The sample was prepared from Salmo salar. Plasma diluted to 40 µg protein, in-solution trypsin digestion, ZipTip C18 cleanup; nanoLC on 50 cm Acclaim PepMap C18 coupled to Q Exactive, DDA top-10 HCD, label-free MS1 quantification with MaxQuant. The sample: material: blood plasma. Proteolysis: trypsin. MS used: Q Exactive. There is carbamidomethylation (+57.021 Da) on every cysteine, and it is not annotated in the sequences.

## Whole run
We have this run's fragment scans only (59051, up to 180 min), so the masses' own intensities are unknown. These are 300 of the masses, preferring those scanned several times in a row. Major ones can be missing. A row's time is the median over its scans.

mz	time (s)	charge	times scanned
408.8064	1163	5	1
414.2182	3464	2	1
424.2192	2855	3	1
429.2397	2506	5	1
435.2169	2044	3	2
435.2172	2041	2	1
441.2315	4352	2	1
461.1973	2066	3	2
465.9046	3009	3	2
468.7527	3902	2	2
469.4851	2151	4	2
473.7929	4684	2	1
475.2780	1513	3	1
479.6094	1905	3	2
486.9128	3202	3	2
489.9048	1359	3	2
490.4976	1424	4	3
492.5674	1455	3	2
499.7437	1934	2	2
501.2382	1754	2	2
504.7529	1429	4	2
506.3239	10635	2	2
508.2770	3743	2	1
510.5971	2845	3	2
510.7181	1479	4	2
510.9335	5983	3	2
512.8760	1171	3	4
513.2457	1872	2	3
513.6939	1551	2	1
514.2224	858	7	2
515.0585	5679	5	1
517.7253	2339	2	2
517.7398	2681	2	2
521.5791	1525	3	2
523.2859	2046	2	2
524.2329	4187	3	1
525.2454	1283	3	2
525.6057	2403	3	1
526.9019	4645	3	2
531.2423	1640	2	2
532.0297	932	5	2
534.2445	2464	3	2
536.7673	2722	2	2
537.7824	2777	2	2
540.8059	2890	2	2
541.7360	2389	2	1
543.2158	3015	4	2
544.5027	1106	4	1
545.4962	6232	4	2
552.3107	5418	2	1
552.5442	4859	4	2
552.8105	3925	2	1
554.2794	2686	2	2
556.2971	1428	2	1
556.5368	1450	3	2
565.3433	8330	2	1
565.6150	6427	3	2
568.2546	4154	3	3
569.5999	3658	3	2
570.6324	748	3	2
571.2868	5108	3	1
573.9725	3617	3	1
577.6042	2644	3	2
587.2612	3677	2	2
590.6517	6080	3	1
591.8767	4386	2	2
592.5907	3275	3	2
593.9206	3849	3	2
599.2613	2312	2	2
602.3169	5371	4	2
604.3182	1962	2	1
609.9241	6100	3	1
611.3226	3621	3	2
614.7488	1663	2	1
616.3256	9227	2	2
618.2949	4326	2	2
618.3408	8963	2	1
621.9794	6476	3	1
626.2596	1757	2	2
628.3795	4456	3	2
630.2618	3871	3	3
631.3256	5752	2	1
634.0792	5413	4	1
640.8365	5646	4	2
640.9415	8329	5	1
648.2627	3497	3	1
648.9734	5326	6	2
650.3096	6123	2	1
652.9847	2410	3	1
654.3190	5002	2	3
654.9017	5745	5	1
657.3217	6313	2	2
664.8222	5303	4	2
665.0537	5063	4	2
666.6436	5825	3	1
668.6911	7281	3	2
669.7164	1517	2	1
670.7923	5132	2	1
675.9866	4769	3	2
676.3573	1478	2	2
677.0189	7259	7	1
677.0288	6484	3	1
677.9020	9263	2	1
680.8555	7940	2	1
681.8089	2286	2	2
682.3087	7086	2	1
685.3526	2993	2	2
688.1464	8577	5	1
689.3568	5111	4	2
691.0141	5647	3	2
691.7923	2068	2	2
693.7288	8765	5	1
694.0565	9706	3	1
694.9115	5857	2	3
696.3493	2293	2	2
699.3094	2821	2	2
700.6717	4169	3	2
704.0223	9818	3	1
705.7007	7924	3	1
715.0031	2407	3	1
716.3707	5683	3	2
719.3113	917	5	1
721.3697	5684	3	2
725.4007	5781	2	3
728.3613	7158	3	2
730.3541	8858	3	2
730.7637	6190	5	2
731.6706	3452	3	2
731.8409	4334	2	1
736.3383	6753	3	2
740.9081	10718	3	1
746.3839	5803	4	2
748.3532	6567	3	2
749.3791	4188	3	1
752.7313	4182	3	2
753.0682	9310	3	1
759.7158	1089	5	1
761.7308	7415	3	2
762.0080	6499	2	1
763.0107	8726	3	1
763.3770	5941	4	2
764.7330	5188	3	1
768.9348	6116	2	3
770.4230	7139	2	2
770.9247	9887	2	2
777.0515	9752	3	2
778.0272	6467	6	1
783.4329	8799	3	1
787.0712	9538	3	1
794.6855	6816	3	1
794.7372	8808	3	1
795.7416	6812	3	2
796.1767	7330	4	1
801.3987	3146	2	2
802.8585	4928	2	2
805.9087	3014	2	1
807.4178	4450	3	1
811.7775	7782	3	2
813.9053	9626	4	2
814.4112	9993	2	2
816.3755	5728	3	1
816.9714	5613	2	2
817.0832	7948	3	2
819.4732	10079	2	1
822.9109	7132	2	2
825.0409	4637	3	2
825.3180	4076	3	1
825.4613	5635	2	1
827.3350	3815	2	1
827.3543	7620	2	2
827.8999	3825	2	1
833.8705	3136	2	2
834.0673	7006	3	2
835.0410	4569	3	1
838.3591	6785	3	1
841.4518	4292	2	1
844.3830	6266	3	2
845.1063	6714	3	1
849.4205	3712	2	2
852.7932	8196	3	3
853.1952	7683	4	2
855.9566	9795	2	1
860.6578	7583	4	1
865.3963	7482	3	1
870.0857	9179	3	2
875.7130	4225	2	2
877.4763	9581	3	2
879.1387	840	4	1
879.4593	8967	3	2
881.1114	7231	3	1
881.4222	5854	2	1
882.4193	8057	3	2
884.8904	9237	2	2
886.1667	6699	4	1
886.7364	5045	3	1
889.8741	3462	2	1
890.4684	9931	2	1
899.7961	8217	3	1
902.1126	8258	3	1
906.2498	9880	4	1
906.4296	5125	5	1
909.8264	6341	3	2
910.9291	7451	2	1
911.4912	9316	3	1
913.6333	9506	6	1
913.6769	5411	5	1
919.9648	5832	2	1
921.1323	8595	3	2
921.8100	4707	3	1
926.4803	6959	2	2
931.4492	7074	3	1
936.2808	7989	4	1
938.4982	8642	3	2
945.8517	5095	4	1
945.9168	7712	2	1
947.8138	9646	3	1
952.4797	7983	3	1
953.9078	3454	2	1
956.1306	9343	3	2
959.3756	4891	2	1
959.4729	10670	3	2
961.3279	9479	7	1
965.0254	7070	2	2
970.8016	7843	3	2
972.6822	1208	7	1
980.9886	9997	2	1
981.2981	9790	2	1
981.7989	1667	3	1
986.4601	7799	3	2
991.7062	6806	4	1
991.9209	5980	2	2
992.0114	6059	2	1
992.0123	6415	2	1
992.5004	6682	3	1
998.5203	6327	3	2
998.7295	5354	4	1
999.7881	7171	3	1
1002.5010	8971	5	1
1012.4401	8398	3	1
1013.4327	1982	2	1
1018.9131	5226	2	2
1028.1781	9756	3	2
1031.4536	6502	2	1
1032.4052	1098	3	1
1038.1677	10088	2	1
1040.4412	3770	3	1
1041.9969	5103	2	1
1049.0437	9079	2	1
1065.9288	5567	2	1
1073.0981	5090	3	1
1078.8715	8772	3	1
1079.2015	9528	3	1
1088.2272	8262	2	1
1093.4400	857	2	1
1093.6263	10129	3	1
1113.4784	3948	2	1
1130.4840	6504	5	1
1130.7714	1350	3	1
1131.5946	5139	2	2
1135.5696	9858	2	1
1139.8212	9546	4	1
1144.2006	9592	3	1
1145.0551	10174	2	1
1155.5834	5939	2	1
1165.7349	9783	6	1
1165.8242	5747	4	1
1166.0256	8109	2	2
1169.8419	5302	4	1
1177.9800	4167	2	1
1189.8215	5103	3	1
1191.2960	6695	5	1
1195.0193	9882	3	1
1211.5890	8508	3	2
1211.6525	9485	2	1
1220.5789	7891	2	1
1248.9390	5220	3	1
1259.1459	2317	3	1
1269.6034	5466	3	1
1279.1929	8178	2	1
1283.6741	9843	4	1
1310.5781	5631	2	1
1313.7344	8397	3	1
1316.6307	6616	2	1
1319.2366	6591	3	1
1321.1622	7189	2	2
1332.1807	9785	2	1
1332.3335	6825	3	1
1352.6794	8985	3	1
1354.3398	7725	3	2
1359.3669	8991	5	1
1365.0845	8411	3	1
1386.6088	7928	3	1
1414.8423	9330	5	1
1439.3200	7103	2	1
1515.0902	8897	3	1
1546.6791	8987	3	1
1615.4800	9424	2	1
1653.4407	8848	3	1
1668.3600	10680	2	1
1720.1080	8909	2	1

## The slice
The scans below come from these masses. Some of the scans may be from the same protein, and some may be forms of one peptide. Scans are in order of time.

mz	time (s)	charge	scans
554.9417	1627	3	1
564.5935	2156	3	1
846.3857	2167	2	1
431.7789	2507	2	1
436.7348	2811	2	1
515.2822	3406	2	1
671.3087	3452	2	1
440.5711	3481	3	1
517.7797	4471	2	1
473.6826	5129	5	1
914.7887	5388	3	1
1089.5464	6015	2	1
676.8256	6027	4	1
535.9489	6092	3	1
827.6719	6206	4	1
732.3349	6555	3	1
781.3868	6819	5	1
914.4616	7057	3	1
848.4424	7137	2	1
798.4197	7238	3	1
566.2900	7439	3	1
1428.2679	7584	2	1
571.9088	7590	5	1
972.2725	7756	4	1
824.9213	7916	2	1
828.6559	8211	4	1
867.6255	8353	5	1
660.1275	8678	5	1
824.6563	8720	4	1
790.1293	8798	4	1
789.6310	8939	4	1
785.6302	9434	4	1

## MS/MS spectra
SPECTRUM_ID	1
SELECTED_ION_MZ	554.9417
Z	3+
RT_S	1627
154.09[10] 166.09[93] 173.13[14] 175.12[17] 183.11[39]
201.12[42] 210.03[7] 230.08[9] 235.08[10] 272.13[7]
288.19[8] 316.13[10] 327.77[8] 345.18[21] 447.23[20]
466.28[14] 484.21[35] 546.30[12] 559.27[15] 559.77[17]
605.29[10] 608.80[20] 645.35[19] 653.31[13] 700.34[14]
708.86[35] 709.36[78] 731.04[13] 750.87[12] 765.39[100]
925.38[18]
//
Peptide: VM(ox)SLVAERENAGGGEK, probability 90%
Protein: Complement C4 (LOC106573398, A0ABM3EVL7)
Ion assignments: 183.11 -> b2-CH4SO; 708.86 -> y14(2+); 608.80 -> b11(2+); 447.23 -> b4; 559.77 -> y11(2+) isotope; 559.27 -> y11(2+); 700.34 -> y14-NH3(2+); 546.30 -> b5; 316.13 -> b3-H2O

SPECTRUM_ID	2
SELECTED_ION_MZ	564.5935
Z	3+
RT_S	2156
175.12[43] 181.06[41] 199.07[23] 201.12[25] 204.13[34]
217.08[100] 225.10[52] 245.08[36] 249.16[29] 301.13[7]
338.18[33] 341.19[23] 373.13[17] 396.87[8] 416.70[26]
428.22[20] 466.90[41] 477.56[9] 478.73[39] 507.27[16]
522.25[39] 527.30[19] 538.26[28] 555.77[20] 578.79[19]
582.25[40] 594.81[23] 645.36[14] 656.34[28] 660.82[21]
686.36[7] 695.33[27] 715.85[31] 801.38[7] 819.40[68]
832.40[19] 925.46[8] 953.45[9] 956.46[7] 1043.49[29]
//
Peptide: DEQYISHYEVSHGK, probability 99%
Protein: Complement C4 (LOC106573398, A0ABM3EVL7)
Ion assignments: 217.08 -> a2; 819.40 -> y7; 225.10 -> int SH; 522.25 -> y9(2+); 478.73 -> y8(2+); 245.08 -> b2; 204.13 -> y2; 338.18 -> int ISH; 715.85 -> y12-NH3(2+); 1043.49 -> y9; 656.34 -> y6; 201.12 -> int IS; 341.19 -> y3; 428.22 -> y4; 578.79 -> y10(2+); 527.30 -> y5; 373.13 -> b3; 956.46 -> y8; 301.13 -> int HY; 801.38 -> y7-H2O

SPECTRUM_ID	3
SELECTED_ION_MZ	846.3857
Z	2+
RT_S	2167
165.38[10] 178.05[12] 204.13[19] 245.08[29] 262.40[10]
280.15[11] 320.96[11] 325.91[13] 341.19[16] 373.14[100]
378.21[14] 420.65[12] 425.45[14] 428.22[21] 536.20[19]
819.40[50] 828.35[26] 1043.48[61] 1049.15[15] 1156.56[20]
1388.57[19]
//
The same neutral mass as scan 2, at another charge and at about the same time. The peaks in common include that scan's b2, b3, y2, y3, y4, y7 and y9.
Peptide: DEQYISHYEVSHGK, probability 99%
Protein: Complement C4 (LOC106573398, A0ABM3EVL7)
Ion assignments: 373.14 -> b3; 1043.48 -> y9; 819.40 -> y7; 245.08 -> b2; 428.22 -> y4; 1156.56 -> y10; 204.13 -> y2; 536.20 -> b4; 341.19 -> y3

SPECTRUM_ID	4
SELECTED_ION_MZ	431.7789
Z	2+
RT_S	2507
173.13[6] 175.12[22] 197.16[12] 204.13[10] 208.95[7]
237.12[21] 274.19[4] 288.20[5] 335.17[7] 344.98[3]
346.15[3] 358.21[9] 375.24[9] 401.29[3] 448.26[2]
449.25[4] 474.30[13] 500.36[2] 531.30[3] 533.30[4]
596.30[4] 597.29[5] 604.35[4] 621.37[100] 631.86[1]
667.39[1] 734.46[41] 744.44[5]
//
Peptide: KIFVSLR, probability 99%
Protein: Complement C4 (LOC106573398, A0ABM3EVL7)
Ion assignments: 621.37 -> y5; 734.46 -> y6; 175.12 -> y1; 474.30 -> y4; 358.21 -> y3-NH3; 375.24 -> y3; 288.20 -> y2; 604.35 -> y5-NH3

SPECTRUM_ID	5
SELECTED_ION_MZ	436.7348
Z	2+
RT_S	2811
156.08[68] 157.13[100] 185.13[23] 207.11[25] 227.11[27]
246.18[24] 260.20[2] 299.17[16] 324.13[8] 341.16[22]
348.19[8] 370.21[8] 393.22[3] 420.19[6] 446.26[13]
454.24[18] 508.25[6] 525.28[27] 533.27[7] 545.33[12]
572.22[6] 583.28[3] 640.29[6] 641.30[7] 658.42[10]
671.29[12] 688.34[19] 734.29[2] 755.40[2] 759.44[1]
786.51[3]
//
Peptide: AIYALNAH, probability 99%
Protein: Complement C4 (LOC106573398, A0ABM3EVL7)
Ion assignments: 157.13 -> a2; 156.08 -> y1; 525.28 -> y5; 227.11 -> y2; 185.13 -> b2; 341.16 -> y3; 688.34 -> y6; 454.24 -> y4; 299.17 -> int ALN; 348.19 -> b3; 324.13 -> y3-NH3; 370.21 -> int ALNA; 508.25 -> y5-NH3

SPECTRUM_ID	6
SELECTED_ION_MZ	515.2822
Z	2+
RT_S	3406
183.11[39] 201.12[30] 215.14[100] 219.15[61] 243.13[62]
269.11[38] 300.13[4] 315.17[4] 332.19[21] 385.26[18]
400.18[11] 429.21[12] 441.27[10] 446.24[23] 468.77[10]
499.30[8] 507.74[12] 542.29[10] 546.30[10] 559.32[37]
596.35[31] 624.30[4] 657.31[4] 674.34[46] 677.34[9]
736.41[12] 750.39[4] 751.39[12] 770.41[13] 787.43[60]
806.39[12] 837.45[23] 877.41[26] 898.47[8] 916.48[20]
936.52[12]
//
Peptide: LEIDLNGQK, probability 99%
Protein: Complement C4 (LOC106573398, A0ABM3EVL7)
Ion assignments: 215.14 -> a2; 243.13 -> b2; 787.43 -> y7; 674.34 -> y6; 559.32 -> y5; 446.24 -> y4; 332.19 -> y3; 916.48 -> y8; 770.41 -> y7-NH3; 429.21 -> y4-NH3; 400.18 -> int DLNG; 542.29 -> y5-NH3; 898.47 -> y8-H2O; 657.31 -> y6-NH3; 300.13 -> int NGQ; 315.17 -> y3-NH3

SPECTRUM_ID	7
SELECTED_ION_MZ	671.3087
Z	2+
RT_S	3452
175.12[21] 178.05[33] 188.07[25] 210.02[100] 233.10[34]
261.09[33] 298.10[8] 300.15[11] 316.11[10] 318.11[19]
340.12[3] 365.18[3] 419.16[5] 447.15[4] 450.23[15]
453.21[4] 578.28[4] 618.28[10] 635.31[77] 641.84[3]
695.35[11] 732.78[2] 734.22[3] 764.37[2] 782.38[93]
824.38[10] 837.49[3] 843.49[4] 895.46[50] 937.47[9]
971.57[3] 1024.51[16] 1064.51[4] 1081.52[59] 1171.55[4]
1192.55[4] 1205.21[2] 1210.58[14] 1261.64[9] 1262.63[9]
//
Peptide: MEGELFGQSTSR, probability 99%
Protein: Complement C4 (LOC106573398, A0ABM3EVL7)
Ion assignments: 782.38 -> y7; 635.31 -> y6; 1081.52 -> y10; 895.46 -> y8; 233.10 -> a2; 261.09 -> b2; 175.12 -> y1; 318.11 -> b3; 1024.51 -> y9; 450.23 -> y4; 1210.58 -> y11; 300.15 -> int GEL; 316.11 -> int EGE; 618.28 -> y6-NH3; 298.10 -> int EGE-H2O; 419.16 -> a4; 1192.55 -> y11-H2O; 578.28 -> y5; 447.15 -> b4; 764.37 -> y7-H2O

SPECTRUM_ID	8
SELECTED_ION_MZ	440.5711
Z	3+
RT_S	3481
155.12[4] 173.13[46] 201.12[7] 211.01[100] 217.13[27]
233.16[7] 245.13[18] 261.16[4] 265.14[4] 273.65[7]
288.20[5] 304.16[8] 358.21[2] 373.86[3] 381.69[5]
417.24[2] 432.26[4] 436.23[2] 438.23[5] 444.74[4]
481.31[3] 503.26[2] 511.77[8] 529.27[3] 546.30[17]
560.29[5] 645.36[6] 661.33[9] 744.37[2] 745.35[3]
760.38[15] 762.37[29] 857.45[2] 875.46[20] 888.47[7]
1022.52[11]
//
Peptide: SLPFLTDNKER, probability 99%
Protein: Complement C4 (LOC106573398, A0ABM3EVL7)
Ion assignments: 173.13 -> a2; 762.37 -> y6; 217.13 -> int PF-CO; 875.46 -> y7; 245.13 -> int PF; 546.30 -> y4; 1022.52 -> y8; 661.33 -> y5; 304.16 -> y2; 511.77 -> y8(2+); 233.16 -> int FL-CO; 201.12 -> b2; 273.65 -> y4(2+); 438.23 -> y7(2+); 381.69 -> y6(2+); 560.29 -> y9(2+); 432.26 -> y3; 261.16 -> int FL; 265.14 -> y4-NH3(2+); 373.86 -> y9(3+); 529.27 -> y4-NH3; 745.35 -> y6-NH3; 503.26 -> y8-NH3(2+); 358.21 -> int LPF; 744.37 -> y6-H2O; 857.45 -> y7-H2O

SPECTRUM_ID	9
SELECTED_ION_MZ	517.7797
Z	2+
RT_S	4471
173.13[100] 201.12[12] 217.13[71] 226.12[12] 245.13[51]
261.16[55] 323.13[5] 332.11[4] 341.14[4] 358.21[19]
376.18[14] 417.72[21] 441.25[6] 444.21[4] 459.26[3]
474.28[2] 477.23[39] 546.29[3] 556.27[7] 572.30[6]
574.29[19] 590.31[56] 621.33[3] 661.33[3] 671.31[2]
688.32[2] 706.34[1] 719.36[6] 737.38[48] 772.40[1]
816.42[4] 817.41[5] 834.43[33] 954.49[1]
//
Against scan 8, the neutral mass is about 285.15 Da lighter. The peaks in common include scan 8's b2. Shifted by that mass: that scan's y4 to 261.16 (y2 here), y5 to 376.18 (y3 here), y6 to 477.23 (y4 here), y7 to 590.31 (y5 here), y8 to 737.38 (y6 here).
Peptide: SLPFLTDNK, probability 99%
Protein: Complement C4 (LOC106573398, A0ABM3EVL7)
Ion assignments: 173.13 -> a2; 217.13 -> int PF-CO; 590.31 -> y5; 261.16 -> y2; 245.13 -> int PF; 737.38 -> y6; 477.23 -> y4; 834.43 -> y7; 417.72 -> y7(2+); 358.21 -> int LPF; 574.29 -> int PFLTD; 376.18 -> y3; 201.12 -> b2; 572.30 -> y5-H2O; 817.41 -> y7-NH3; 816.42 -> y7-H2O; 444.21 -> int LTDN

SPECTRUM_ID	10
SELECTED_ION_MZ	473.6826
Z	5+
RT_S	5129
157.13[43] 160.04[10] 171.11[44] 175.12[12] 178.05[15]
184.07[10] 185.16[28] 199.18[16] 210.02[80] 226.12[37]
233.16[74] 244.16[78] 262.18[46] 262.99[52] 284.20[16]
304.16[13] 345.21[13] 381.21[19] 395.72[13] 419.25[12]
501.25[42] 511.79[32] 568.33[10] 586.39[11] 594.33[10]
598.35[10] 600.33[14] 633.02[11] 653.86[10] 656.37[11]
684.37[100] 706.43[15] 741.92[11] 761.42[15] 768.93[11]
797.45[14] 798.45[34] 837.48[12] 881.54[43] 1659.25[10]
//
Peptide: VALLAVDKAIYALNAHNKLTPK via the M+1 peak, probability 90%
Protein: Complement C4 (LOC106573398, A0ABM3EVL7)
Ion assignments: 244.16 -> y2; 171.11 -> b2; 881.54 -> b9; 511.79 -> y9(2+); 284.20 -> b3; 345.21 -> y3; 419.25 -> y7(2+); 837.48 -> y7; 656.37 -> y18(3+); 768.93 -> y14-NH3(2+); 586.39 -> y5; 741.92 -> y13(2+); 568.33 -> y10(2+)

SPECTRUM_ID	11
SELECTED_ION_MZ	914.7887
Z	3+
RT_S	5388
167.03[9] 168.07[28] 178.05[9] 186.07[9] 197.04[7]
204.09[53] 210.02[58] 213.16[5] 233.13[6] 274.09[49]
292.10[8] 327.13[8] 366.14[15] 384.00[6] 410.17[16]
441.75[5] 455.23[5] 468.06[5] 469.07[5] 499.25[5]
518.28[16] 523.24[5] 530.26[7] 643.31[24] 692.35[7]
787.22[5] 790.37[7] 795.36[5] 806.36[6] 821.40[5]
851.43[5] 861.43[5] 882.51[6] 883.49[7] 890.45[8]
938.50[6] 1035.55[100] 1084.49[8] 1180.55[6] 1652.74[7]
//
Peptide: SGQSFM(ox)IDGKLPDNTVPGSSSNIFVK via the M+1 peak, probability 60%
Protein: Complement C4 (LOC106573398, A0ABM3EVL7), if the peptide is right
Ion assignments: 1035.55 -> y10; 518.28 -> y10(2+); 327.13 -> int PDN; 938.50 -> y9; 1180.55 -> b11; 795.36 -> b15-H2O(2+)

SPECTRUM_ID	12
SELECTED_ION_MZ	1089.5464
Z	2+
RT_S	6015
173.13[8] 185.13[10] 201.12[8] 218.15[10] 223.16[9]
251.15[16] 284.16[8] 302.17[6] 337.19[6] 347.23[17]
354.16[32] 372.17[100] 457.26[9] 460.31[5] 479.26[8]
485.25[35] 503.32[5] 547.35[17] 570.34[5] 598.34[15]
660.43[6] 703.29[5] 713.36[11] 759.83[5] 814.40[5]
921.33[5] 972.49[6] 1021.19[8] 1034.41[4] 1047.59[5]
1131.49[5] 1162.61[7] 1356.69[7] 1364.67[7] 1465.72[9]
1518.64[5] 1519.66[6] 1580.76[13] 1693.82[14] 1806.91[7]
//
Peptide: AYHLLDTSDDCNLLSITVK, probability 99%
Protein: Complement C4 (LOC106573398, A0ABM3EVL7)
Ion assignments: 372.17 -> b3; 485.25 -> b4; 354.16 -> b3-H2O; 547.35 -> y5; 347.23 -> y3; 251.15 -> int HL; 598.34 -> b5; 1693.82 -> y15; 1580.76 -> y14; 713.36 -> b6; 223.16 -> int HL-CO; 1465.72 -> y13; 457.26 -> a4; 201.12 -> int LS; 479.26 -> int HLLD; 173.13 -> int LS-CO; 284.16 -> int SIT-H2O; 1806.91 -> y16; 1364.67 -> y12; 1162.61 -> y10; 972.49 -> y17(2+); 660.43 -> y6; 302.17 -> int SIT; 814.40 -> b7; 460.31 -> y4; 570.34 -> a5; 1518.64 -> b13; 759.83 -> b13(2+); 1131.49 -> b10; 703.29 -> b12(2+); 1047.59 -> y9

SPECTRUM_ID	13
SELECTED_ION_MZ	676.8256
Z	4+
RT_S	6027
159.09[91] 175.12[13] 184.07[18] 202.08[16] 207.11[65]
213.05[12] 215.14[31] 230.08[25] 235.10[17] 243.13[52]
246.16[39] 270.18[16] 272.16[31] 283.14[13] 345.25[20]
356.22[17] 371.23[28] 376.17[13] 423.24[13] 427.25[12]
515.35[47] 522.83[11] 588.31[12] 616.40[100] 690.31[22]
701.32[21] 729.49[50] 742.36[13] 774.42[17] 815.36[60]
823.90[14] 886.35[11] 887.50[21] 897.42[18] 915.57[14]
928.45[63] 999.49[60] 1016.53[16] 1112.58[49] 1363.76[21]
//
Peptide: NDDGSYGAWTHHPTSYWLTGLVVK, probability 90%
Protein: Complement C4 (LOC106573398, A0ABM3EVL7)
Ion assignments: 616.40 -> y6; 159.09 -> imm(W); 729.49 -> y7; 515.35 -> y5; 272.16 -> int LTG; 371.23 -> int TGLV; 230.08 -> b2; 1363.76 -> y12; 345.25 -> y3; 202.08 -> a2; 270.18 -> int GLV; 915.57 -> y8; 376.17 -> int THH; 213.05 -> b2-NH3; 886.35 -> b16-H2O(2+)

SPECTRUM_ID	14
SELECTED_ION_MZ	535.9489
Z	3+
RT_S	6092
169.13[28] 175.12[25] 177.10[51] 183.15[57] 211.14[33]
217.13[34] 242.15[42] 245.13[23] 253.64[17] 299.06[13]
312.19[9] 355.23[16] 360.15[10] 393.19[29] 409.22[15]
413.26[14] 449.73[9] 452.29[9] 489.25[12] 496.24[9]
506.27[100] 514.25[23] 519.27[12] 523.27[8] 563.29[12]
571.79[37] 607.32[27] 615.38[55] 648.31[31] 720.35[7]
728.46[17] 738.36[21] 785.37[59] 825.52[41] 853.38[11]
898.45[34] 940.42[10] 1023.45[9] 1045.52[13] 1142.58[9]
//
Peptide: IQLPITSDMTPSFR, probability 99%
Protein: Complement C4 (LOC106573398, A0ABM3EVL7)
Ion assignments: 506.27 -> y4; 242.15 -> b2; 607.32 -> y5; 175.12 -> y1; 245.13 -> y4-NH3(2+); 514.25 -> int PITSD; 738.36 -> y6; 253.64 -> y4(2+); 355.23 -> b3; 409.22 -> y3; 489.25 -> y4-NH3; 853.38 -> y7; 940.42 -> y8; 1023.45 -> y9-H2O; 452.29 -> b4; 312.19 -> int PIT; 720.35 -> y6-H2O

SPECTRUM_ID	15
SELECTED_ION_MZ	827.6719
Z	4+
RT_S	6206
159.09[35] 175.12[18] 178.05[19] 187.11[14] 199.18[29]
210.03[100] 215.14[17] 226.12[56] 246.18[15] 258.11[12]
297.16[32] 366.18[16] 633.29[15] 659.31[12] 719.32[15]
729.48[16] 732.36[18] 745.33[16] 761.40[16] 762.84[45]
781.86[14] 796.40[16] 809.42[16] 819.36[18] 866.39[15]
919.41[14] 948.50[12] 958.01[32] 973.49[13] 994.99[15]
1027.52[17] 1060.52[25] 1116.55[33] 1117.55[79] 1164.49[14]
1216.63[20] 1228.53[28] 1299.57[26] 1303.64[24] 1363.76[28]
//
Peptide: ILTFKNDDGSYGAWTHHPTSYWLTGLVVK via the M+1 peak, probability 40%
Protein: Complement C4 (LOC106573398, A0ABM3EVL7), if the peptide is right
Ion assignments: 159.09 -> imm(W); 199.18 -> a2; 1363.76 -> y12; 1027.52 -> y27(3+); 729.48 -> y7; 246.18 -> y2

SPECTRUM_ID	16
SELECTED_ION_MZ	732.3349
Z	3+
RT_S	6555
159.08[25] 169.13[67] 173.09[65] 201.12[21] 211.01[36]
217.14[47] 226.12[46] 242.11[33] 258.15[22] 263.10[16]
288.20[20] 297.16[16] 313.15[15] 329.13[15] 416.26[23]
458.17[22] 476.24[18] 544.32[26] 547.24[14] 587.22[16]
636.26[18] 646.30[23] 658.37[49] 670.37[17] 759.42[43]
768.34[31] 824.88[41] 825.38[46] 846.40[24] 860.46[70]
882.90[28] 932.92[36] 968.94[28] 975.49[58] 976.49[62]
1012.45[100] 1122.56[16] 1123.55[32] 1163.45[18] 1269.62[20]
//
Peptide: TASATDIEDFFDTTNQQIR + a sodium ion in place of a proton (+21.982 Da) (site open), probability 90%
Protein: Complement C4 (LOC106573398, A0ABM3EVL7)
Ion assignments: 860.46 -> y7; 173.09 -> b2; 976.49 -> y8 isotope; 975.49 -> y8; 658.37 -> y5; 825.38 -> y13(2+) isotope; 759.42 -> y6; 824.88 -> y13(2+); 932.92 -> y15(2+); 242.11 -> b3-H2O; 768.34 -> y12(2+); 544.32 -> y4; 159.08 -> int AS; 416.26 -> y3; 288.20 -> y2; 1269.62 -> y10; 1122.56 -> y9; 263.10 -> int FD; 313.15 -> b4-H2O; 547.24 -> b6

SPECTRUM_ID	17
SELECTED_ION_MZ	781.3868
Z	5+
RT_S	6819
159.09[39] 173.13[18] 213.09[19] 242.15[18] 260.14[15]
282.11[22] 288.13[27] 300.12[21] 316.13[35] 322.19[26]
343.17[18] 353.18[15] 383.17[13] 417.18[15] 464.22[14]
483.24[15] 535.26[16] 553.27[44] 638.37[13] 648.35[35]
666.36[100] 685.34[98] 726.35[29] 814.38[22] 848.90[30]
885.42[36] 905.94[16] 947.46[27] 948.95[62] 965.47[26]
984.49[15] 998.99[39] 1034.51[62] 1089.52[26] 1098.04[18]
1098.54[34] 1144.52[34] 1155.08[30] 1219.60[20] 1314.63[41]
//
Peptide: GSHTVALPDSITTWEIQAVSLSASHGICVAEPHEFR, probability 90%
Protein: Complement C4 (LOC106573398, A0ABM3EVL7)
Ion assignments: 666.36 -> b7; 685.34 -> y5; 948.95 -> y17(2+); 553.27 -> b6; 1314.63 -> y11; 159.09 -> imm(W); 885.42 -> y7; 316.13 -> int WE; 648.35 -> b7-H2O; 1144.52 -> y9; 1098.54 -> y20(2+) isotope; 848.90 -> y15(2+); 726.35 -> y12(2+); 947.46 -> b10-H2O; 288.13 -> int TW; 965.47 -> b10; 1089.52 -> y20-NH3(2+); 322.19 -> y2; 282.11 -> int PDS-H2O; 814.38 -> y6; 300.12 -> int PDS; 213.09 -> int PD; 242.15 -> int IQ; 343.17 -> y5(2+); 1098.04 -> y20(2+); 535.26 -> b6-H2O; 984.49 -> y8; 417.18 -> int TWE; 260.14 -> int TW-CO; 483.24 -> b10(2+); 464.22 -> b5-H2O; 383.17 -> b4; 638.37 -> a7

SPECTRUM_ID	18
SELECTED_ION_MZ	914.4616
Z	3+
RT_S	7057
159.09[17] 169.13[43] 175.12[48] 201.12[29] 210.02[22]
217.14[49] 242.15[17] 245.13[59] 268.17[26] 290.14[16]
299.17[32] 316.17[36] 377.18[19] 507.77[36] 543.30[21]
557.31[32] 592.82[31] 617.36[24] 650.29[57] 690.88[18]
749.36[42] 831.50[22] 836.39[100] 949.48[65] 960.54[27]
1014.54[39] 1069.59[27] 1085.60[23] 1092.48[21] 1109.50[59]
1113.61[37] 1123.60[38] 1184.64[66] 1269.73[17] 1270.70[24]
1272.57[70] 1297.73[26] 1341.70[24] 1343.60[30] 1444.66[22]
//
Peptide: VEGLQRPYAVAITAYCLSVCLSDR, probability 99%
Protein: Complement C4 (LOC106573398, A0ABM3EVL7)
Ion assignments: 836.39 -> y7; 1272.57 -> y10; 1184.64 -> b11; 949.48 -> y8; 1109.50 -> y9; 650.29 -> y5; 175.12 -> y1; 749.36 -> y6; 1014.54 -> b9; 1113.61 -> b10; 507.77 -> b9(2+); 557.31 -> b10(2+); 299.17 -> int GLQ; 592.82 -> b11(2+); 1343.60 -> y11; 201.12 -> a2; 1297.73 -> b12; 1444.66 -> y12; 1092.48 -> y9-NH3; 377.18 -> y3; 690.88 -> b13-H2O(2+); 242.15 -> int LQ; 1269.73 -> a12; 290.14 -> y2

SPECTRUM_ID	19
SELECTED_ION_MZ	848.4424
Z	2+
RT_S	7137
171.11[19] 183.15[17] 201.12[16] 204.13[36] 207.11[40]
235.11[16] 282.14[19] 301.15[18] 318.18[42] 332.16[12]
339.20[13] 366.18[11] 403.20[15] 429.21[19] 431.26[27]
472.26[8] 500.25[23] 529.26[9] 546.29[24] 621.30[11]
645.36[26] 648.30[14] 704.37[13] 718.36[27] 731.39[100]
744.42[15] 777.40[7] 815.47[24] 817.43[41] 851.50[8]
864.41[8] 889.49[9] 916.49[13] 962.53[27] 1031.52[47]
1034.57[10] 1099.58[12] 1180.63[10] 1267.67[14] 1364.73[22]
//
Peptide: SFPPSFAFAVVDINGK, probability 99%
Protein: Complement C4 (LOC106573398, A0ABM3EVL7)
Ion assignments: 731.39 -> y14(2+); 318.18 -> y3; 207.11 -> a2; 204.13 -> y2; 431.26 -> y4; 962.53 -> y9; 645.36 -> y6; 546.29 -> y5; 815.47 -> y8; 500.25 -> int PPSFA; 1364.73 -> y13; 171.11 -> int AV; 282.14 -> int PPS; 429.21 -> b4; 301.15 -> y3-NH3; 235.11 -> b2; 744.42 -> y7; 403.20 -> int PSFA; 1267.67 -> y12; 332.16 -> b3; 366.18 -> int FAF; 621.30 -> int PSFAFA; 1180.63 -> y11; 529.26 -> y5-NH3

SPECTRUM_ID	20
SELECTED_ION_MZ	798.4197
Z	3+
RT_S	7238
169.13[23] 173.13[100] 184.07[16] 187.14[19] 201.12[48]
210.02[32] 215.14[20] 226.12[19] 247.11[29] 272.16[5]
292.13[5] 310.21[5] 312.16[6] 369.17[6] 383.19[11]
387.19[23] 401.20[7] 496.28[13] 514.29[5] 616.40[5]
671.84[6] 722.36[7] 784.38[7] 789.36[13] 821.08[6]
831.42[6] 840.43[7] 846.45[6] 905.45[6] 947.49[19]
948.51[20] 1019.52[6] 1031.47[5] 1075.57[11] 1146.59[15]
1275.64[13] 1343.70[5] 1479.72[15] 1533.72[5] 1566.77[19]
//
Peptide: SIADITLLSGFEAQTDDLDKLK, probability 99%
Protein: Complement C4 (LOC106573398, A0ABM3EVL7)
Ion assignments: 173.13 -> a2; 201.12 -> b2; 387.19 -> b4; 215.14 -> int IT; 947.49 -> y8; 1566.77 -> y14; 187.14 -> int IT-CO; 1479.72 -> y13; 1146.59 -> y10; 1275.64 -> y11; 1075.57 -> y9; 401.20 -> int ADIT; 840.43 -> y15(2+); 846.45 -> y7; 831.42 -> y15-H2O(2+); 369.17 -> b4-H2O; 616.40 -> y5; 272.16 -> b3

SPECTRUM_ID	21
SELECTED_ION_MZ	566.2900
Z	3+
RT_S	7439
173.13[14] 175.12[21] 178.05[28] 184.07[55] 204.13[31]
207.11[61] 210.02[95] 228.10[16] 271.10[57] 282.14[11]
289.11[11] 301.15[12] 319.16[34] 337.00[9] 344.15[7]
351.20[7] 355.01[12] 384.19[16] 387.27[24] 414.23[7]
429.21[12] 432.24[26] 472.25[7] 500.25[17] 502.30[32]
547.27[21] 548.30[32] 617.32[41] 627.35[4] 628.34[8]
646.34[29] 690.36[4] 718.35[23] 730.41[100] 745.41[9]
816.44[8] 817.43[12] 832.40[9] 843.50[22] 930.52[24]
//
Compared with scan 19, this peptide measures about 0.98 Da heavier. Recurring here: scan 19's b4 and y2. Moved by the same mass: that scan's y3 to 319.16, y4 to 432.24, y5 to 547.27, y6 to 646.34, y7 to 745.41.
Peptide: SFPPSFAFAVVDIN(deam)GK, probability 99%
Protein: Complement C4 (LOC106573398, A0ABM3EVL7)
Ion assignments: 207.11 -> a2; 319.16 -> y3; 204.13 -> y2; 646.34 -> y6; 432.24 -> y4; 547.27 -> y5; 500.25 -> int PPSFA; 429.21 -> b4; 301.15 -> y3-H2O; 282.14 -> int PPS; 745.41 -> y7; 816.44 -> y8; 344.15 -> int DIN(deam); 414.23 -> y4-H2O

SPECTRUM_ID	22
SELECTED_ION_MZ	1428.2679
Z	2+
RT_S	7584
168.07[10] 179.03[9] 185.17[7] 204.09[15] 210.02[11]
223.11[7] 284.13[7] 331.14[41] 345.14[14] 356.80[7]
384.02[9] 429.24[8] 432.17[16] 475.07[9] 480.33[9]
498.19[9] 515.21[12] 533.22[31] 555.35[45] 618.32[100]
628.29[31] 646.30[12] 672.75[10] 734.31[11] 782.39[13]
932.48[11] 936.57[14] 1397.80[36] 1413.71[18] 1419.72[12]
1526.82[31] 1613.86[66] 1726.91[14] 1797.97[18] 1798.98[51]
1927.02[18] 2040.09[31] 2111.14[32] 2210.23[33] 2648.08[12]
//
Peptide: STQDTIVALEALSEYALNRPQPPITK, probability 90%
Protein: Complement C4 (LOC106573398, A0ABM3EVL7)
Ion assignments: 1613.86 -> y14; 555.35 -> y5; 1397.80 -> y12; 2210.23 -> y20; 2111.14 -> y19; 628.29 -> b6-H2O; 533.22 -> b5; 1526.82 -> y13; 2040.09 -> y18; 1927.02 -> y17; 1797.97 -> y16; 432.17 -> b4; 345.14 -> int TQD; 936.57 -> y8; 515.21 -> b5-H2O; 646.30 -> b6; 1419.72 -> precursor-NH3(2+)

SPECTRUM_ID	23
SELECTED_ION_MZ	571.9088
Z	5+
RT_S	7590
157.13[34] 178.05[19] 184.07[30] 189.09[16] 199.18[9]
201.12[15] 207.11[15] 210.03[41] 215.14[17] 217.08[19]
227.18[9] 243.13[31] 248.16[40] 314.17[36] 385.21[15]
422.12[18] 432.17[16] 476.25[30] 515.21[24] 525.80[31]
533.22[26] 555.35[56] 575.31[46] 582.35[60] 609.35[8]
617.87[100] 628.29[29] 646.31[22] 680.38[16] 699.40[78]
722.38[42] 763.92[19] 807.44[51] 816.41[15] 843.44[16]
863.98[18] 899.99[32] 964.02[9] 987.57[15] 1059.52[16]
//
The same neutral mass as scan 22, in a different charge state and at about the same time. Shared peaks include scan 22's b4, b5, b6 and y5.
Peptide: STQDTIVALEALSEYALNRPQPPITK, probability 99%
Protein: Complement C4 (LOC106573398, A0ABM3EVL7)
Ion assignments: 617.87 -> y11(2+); 699.40 -> y12(2+); 582.35 -> y10(2+); 555.35 -> y5; 807.44 -> y14(2+); 248.16 -> y2; 314.17 -> int ALE; 525.80 -> y9(2+); 243.13 -> int LE; 628.29 -> b6-H2O; 533.22 -> b5; 515.21 -> b5-H2O; 646.31 -> b6; 763.92 -> y13(2+); 217.08 -> int DT; 863.98 -> y15(2+); 215.14 -> int TI; 432.17 -> b4; 189.09 -> b2; 385.21 -> int ALEA; 816.41 -> b8; 201.12 -> int LS; 964.02 -> y17(2+); 609.35 -> y11-NH3(2+)

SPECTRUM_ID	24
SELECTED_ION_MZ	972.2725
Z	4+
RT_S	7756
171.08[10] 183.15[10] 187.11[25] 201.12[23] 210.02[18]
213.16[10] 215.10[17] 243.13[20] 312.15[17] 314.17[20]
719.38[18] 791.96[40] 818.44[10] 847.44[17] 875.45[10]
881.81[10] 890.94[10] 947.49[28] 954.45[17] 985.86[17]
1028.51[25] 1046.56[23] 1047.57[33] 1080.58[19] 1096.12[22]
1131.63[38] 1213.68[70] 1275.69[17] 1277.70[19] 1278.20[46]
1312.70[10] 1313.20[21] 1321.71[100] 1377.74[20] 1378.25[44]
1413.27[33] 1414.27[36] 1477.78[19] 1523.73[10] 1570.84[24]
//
Peptide: STQDTIVALEALSEYALNRPQPPITKVEVQFTAPR via the M+3 peak, probability 90%
Protein: Complement C4 (LOC106573398, A0ABM3EVL7)
Ion assignments: 1278.20 -> y22(2+) isotope; 1378.25 -> y24(2+) isotope; 791.96 -> y14(2+); 1131.63 -> y20(2+); 1413.27 -> y25(2+); 947.49 -> y8; 1046.56 -> y9; 1096.12 -> y19(2+); 1313.20 -> y23-NH3(2+) isotope; 1377.74 -> y24(2+); 314.17 -> int ALE; 1277.70 -> y22(2+); 1477.78 -> y26(2+); 719.38 -> y6; 1275.69 -> y11; 818.44 -> y7; 171.08 -> b2-H2O; 1312.70 -> y23-NH3(2+)

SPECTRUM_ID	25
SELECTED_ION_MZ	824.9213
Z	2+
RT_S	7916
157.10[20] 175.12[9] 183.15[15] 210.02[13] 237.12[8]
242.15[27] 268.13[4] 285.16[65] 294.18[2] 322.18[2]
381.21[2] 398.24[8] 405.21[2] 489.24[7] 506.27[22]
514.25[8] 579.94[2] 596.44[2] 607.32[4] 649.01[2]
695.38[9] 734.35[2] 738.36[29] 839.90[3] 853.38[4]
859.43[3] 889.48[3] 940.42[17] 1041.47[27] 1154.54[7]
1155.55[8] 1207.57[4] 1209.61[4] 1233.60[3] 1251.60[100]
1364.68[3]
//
Compared with scan 14, the neutral mass is about 43.00 Da heavier. Shared peaks include scan 14's y1, y4, y5, y6, y7 and y8. Moved by the same mass: that scan's b2 to 285.16, b3 to 398.24.
Peptide: (carb)-IQLPITSDMTPSFR, probability 85%
Protein: Complement C4 (LOC106573398, A0ABM3EVL7)
Ion assignments: 1251.60 -> y11; 285.16 -> b2; 738.36 -> y6; 1041.47 -> y9; 242.15 -> int QL; 506.27 -> y4; 157.10 -> b1; 940.42 -> y8; 175.12 -> y1; 398.24 -> b3; 1155.55 -> y10 isotope; 514.25 -> int PITSD; 1154.54 -> y10; 489.24 -> y4-NH3; 268.13 -> b2-NH3; 853.38 -> y7; 607.32 -> y5; 1233.60 -> y11-H2O; 1364.68 -> y12; 381.21 -> b3-NH3; 322.18 -> y2

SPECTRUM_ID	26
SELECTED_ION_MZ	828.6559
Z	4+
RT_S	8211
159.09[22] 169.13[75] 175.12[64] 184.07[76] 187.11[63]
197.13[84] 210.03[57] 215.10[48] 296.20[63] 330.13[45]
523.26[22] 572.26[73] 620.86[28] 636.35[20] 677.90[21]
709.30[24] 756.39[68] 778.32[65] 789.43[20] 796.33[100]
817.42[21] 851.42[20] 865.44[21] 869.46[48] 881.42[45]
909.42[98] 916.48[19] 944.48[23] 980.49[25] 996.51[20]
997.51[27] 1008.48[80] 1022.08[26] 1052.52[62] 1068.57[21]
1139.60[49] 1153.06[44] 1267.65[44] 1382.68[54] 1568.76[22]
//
Peptide: RFEEM(ox)SIVPVVYNYWDQAAQIALHMER, probability 99%
Protein: Complement C4 (LOC106573398, A0ABM3EVL7)
Ion assignments: 796.33 -> b6; 909.42 -> b7; 197.13 -> int VP; 1008.48 -> b8; 169.13 -> int VP-CO; 572.26 -> y4; 756.39 -> y6; 778.32 -> b6-H2O; 175.12 -> y1; 296.20 -> int VPV; 1052.52 -> y26(3+); 1382.68 -> y12; 1139.60 -> y10; 869.46 -> y7; 881.42 -> a7; 1267.65 -> y11; 997.51 -> y8; 980.49 -> y8-NH3; 709.30 -> b5; 944.48 -> b8-CH4SO; 159.09 -> imm(W); 1568.76 -> y13; 1068.57 -> y9

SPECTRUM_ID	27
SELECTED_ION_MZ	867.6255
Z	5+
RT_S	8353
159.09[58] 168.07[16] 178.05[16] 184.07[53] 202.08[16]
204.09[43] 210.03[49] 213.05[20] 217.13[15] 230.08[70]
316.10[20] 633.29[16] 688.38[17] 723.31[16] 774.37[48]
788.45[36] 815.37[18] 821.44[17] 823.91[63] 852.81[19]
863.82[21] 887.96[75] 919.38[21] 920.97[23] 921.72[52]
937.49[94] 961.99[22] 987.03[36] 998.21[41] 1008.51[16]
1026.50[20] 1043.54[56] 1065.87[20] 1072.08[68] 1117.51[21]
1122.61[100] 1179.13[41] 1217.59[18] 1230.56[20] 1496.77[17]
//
Peptide: NDDGSYGAWTHHPTSYWLTGLVVKVMSLVAERENAGGGEK via the M+2 peak, probability 90%
Protein: Complement C4 (LOC106573398, A0ABM3EVL7)
Ion assignments: 1122.61 -> y22(2+); 937.49 -> y18(2+); 887.96 -> y17(2+); 230.08 -> b2; 1072.08 -> y21(2+); 823.91 -> y16(2+); 159.09 -> imm(W); 1043.54 -> y29(3+); 774.37 -> y15(2+); 1179.13 -> y23(2+); 987.03 -> y19(2+); 863.82 -> precursor-NH3(5+); 1117.51 -> y11; 213.05 -> b2-NH3; 202.08 -> a2

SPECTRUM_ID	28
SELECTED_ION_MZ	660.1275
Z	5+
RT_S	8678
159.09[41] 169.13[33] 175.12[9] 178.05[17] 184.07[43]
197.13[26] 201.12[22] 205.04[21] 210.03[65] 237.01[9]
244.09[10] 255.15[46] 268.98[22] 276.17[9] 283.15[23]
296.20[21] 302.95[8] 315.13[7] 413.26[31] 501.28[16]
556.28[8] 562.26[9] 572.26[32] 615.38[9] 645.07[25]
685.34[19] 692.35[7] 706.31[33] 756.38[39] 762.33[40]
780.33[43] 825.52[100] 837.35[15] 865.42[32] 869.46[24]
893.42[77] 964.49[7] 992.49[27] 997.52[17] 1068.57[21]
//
Peptide: RFEEMSIVPVVYNYWDQAAQIALHMER via the M+1 peak, probability 85%
Protein: Complement C4 (LOC106573398, A0ABM3EVL7)
Ion assignments: 893.42 -> b7; 780.33 -> b6; 159.09 -> imm(W); 762.33 -> b6-H2O; 756.38 -> y6; 865.42 -> a7; 572.26 -> y4; 992.49 -> b8; 869.46 -> y7; 1068.57 -> y9; 296.20 -> int VPV; 685.34 -> y5; 997.52 -> y8; 175.12 -> y1; 562.26 -> b4; 964.49 -> a8; 315.13 -> int DQA

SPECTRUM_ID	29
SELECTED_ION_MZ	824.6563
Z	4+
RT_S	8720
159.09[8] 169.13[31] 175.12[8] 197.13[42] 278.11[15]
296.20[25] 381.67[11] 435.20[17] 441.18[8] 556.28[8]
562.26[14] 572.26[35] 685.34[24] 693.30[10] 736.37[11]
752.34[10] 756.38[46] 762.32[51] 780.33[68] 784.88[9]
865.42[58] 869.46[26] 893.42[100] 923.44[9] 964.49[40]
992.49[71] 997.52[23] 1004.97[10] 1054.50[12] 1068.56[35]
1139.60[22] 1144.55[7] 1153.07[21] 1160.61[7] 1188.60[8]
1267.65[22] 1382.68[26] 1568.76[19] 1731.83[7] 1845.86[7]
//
Against scan 26, this peptide measures about 16.00 Da lighter. Recurring here: scan 26's y6, y7, y8, y9, y10, y11, y12 and y13. Shifted by that mass: scan 26's b5 to 693.30, b6 to 780.33, b7 to 893.42, b8 to 992.49.
Peptide: RFEEMSIVPVVYNYWDQAAQIALHMER, probability 99%
Protein: Complement C4 (LOC106573398, A0ABM3EVL7)
Ion assignments: 893.42 -> b7; 992.49 -> b8; 780.33 -> b6; 865.42 -> a7; 762.32 -> b6-H2O; 756.38 -> y6; 197.13 -> int VP; 964.49 -> a8; 1068.56 -> y9; 572.26 -> y4; 169.13 -> int VP-CO; 869.46 -> y7; 1382.68 -> y12; 296.20 -> int VPV; 685.34 -> y5; 997.52 -> y8; 1267.65 -> y11; 1139.60 -> y10; 1568.76 -> y13; 435.20 -> y3; 278.11 -> int YN; 562.26 -> b4; 1054.50 -> y17(2+); 381.67 -> b6-H2O(2+); 736.37 -> y18(3+); 1004.97 -> y16(2+); 752.34 -> a6; 693.30 -> b5; 784.88 -> y13(2+); 923.44 -> y15(2+); 441.18 -> int YNY; 1188.60 -> b10; 159.09 -> imm(W); 175.12 -> y1; 1160.61 -> a10; 1731.83 -> y14; 1845.86 -> y15

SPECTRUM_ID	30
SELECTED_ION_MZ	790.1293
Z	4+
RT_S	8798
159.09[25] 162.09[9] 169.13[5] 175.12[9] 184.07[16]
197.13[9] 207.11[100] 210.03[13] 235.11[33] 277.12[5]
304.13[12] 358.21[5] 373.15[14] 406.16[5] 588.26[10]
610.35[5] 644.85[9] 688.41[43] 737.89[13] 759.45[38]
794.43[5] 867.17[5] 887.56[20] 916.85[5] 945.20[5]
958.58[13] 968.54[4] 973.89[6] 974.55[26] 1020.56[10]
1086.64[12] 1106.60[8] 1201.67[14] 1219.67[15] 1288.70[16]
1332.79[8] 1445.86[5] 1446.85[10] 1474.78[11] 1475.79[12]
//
Peptide: unidentified

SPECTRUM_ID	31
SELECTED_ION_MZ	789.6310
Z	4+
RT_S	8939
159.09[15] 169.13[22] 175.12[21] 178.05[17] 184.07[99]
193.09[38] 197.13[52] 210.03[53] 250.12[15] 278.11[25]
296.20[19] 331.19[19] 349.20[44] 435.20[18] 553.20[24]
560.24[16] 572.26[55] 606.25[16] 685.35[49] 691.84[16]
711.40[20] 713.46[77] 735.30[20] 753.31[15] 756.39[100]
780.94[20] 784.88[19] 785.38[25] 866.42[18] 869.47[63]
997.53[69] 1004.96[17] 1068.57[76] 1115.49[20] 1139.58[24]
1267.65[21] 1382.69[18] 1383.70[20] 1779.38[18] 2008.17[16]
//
Relative to scan 26, the neutral mass is about 156.10 Da lighter. Shared peaks include that scan's y4, y6, y7, y8, y9, y10, y11 and y12. Shifted by that mass: scan 26's b5 to 553.20 (b4 here), b7 to 753.31 (b6 here).
Peptide: FEEM(ox)SIVPVVYNYWDQAAQIALHMER, probability 99%
Protein: Complement C4 (LOC106573398, A0ABM3EVL7)
Ion assignments: 756.39 -> y6; 1068.57 -> y9; 997.53 -> y8; 869.47 -> y7; 572.26 -> y4; 197.13 -> int VP; 685.35 -> y5; 785.38 -> precursor-NH3(4+); 278.11 -> int YN; 553.20 -> b4; 1139.58 -> y10; 169.13 -> int VP-CO; 1267.65 -> y11; 175.12 -> y1; 735.30 -> b6-H2O; 1383.70 -> y12 isotope; 296.20 -> int VPV; 784.88 -> y13(2+); 1382.69 -> y12; 866.42 -> y14(2+); 435.20 -> y3; 1004.96 -> y16(2+); 691.84 -> y12(2+); 159.09 -> imm(W); 753.31 -> b6; 250.12 -> int YN-CO

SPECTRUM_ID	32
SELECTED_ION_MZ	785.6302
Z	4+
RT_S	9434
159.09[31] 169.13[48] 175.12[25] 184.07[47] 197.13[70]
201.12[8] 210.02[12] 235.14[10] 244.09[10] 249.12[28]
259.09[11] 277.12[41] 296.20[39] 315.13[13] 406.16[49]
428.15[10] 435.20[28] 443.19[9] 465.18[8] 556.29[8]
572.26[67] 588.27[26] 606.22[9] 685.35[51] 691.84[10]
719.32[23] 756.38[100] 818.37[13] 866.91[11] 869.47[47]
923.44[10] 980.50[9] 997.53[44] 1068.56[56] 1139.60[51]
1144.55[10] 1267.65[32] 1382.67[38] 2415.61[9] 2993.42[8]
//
Compared with scan 31, the neutral mass is about 16.00 Da lighter. Recurring here: that scan's y4, y5, y6, y7, y8, y9, y10 and y11.
Peptide: FEEMSIVPVVYNYWDQAAQIALHMER, probability 99%
Protein: Complement C4 (LOC106573398, A0ABM3EVL7)
Ion assignments: 756.38 -> y6; 197.13 -> int VP; 572.26 -> y4; 1068.56 -> y9; 1139.60 -> y10; 685.35 -> y5; 406.16 -> b3; 169.13 -> int VP-CO; 869.47 -> y7; 997.53 -> y8; 277.12 -> b2; 296.20 -> int VPV; 1267.65 -> y11; 159.09 -> imm(W); 249.12 -> a2; 435.20 -> y3; 175.12 -> y1; 818.37 -> b7-H2O; 315.13 -> int DQA; 259.09 -> int EE; 244.09 -> int DQ; 923.44 -> y15(2+); 980.50 -> y8-NH3; 606.22 -> b5-H2O; 201.12 -> int SI; 465.18 -> int YWD

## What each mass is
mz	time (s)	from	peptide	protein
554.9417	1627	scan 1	VM(ox)SLVAERENAGGGEK	Complement C4 (A0ABM3EVL7)
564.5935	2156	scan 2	DEQYISHYEVSHGK	Complement C4 (A0ABM3EVL7)
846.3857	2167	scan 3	DEQYISHYEVSHGK	Complement C4 (A0ABM3EVL7)
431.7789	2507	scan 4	KIFVSLR	Complement C4 (A0ABM3EVL7)
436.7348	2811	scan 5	AIYALNAH	Complement C4 (A0ABM3EVL7)
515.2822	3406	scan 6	LEIDLNGQK	Complement C4 (A0ABM3EVL7)
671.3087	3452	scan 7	MEGELFGQSTSR	Complement C4 (A0ABM3EVL7)
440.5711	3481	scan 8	SLPFLTDNKER	Complement C4 (A0ABM3EVL7)
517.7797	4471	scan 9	SLPFLTDNK	Complement C4 (A0ABM3EVL7)
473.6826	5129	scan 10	VALLAVDKAIYALNAHNKLTPK via the M+1 peak	Complement C4 (A0ABM3EVL7)
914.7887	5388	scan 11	SGQSFM(ox)IDGKLPDNTVPGSSSNIFVK via the M+1 peak (uncertain)	Complement C4 (A0ABM3EVL7), if the peptide is right
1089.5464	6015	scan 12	AYHLLDTSDDCNLLSITVK	Complement C4 (A0ABM3EVL7)
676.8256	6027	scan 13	NDDGSYGAWTHHPTSYWLTGLVVK	Complement C4 (A0ABM3EVL7)
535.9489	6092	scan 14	IQLPITSDMTPSFR	Complement C4 (A0ABM3EVL7)
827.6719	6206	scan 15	ILTFKNDDGSYGAWTHHPTSYWLTGLVVK via the M+1 peak (only a guess)	Complement C4 (A0ABM3EVL7), if the peptide is right
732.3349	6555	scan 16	TASATDIEDFFDTTNQQIR plus a sodium ion in place of a proton (+21.982 Da), site not determined	Complement C4 (A0ABM3EVL7)
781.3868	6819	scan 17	GSHTVALPDSITTWEIQAVSLSASHGICVAEPHEFR	Complement C4 (A0ABM3EVL7)
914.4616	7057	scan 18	VEGLQRPYAVAITAYCLSVCLSDR	Complement C4 (A0ABM3EVL7)
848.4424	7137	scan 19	SFPPSFAFAVVDINGK	Complement C4 (A0ABM3EVL7)
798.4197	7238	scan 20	SIADITLLSGFEAQTDDLDKLK	Complement C4 (A0ABM3EVL7)
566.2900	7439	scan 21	SFPPSFAFAVVDIN(deam)GK	Complement C4 (A0ABM3EVL7)
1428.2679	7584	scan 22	STQDTIVALEALSEYALNRPQPPITK	Complement C4 (A0ABM3EVL7)
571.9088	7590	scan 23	STQDTIVALEALSEYALNRPQPPITK	Complement C4 (A0ABM3EVL7)
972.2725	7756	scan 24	STQDTIVALEALSEYALNRPQPPITKVEVQFTAPR via the M+3 peak	Complement C4 (A0ABM3EVL7)
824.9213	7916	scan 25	(carb)-IQLPITSDMTPSFR	Complement C4 (A0ABM3EVL7)
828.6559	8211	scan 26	RFEEM(ox)SIVPVVYNYWDQAAQIALHMER	Complement C4 (A0ABM3EVL7)
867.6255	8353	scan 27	NDDGSYGAWTHHPTSYWLTGLVVKVMSLVAERENAGGGEK via the M+2 peak	Complement C4 (A0ABM3EVL7)
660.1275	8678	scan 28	RFEEMSIVPVVYNYWDQAAQIALHMER via the M+1 peak	Complement C4 (A0ABM3EVL7)
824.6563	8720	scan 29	RFEEMSIVPVVYNYWDQAAQIALHMER	Complement C4 (A0ABM3EVL7)
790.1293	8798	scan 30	no label	-
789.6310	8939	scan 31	FEEM(ox)SIVPVVYNYWDQAAQIALHMER	Complement C4 (A0ABM3EVL7)
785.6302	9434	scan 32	FEEMSIVPVVYNYWDQAAQIALHMER	Complement C4 (A0ABM3EVL7)

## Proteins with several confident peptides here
- Scans 1, 2, 3, 4, 5, 6, 7, 8, 9, 10, 12, 13, 14, 16, 17, 18, 19, 20, 21, 22, 23, 24, 25, 26, 27, 28, 29, 31 and 32: 22 peptides of Complement C4 (LOC106573398, A0ABM3EVL7). These scans cover residues 512-525, 570-578, 581-602, 742-760, 762-813, 817-823, 830-856, 970-981, 1050-1089, 1153-1163, 1181-1204, 1289-1323, 1369-1387, 1466-1487 and 1490-1503 of its 1724 residues. Scans 11 and 15 may belong here too.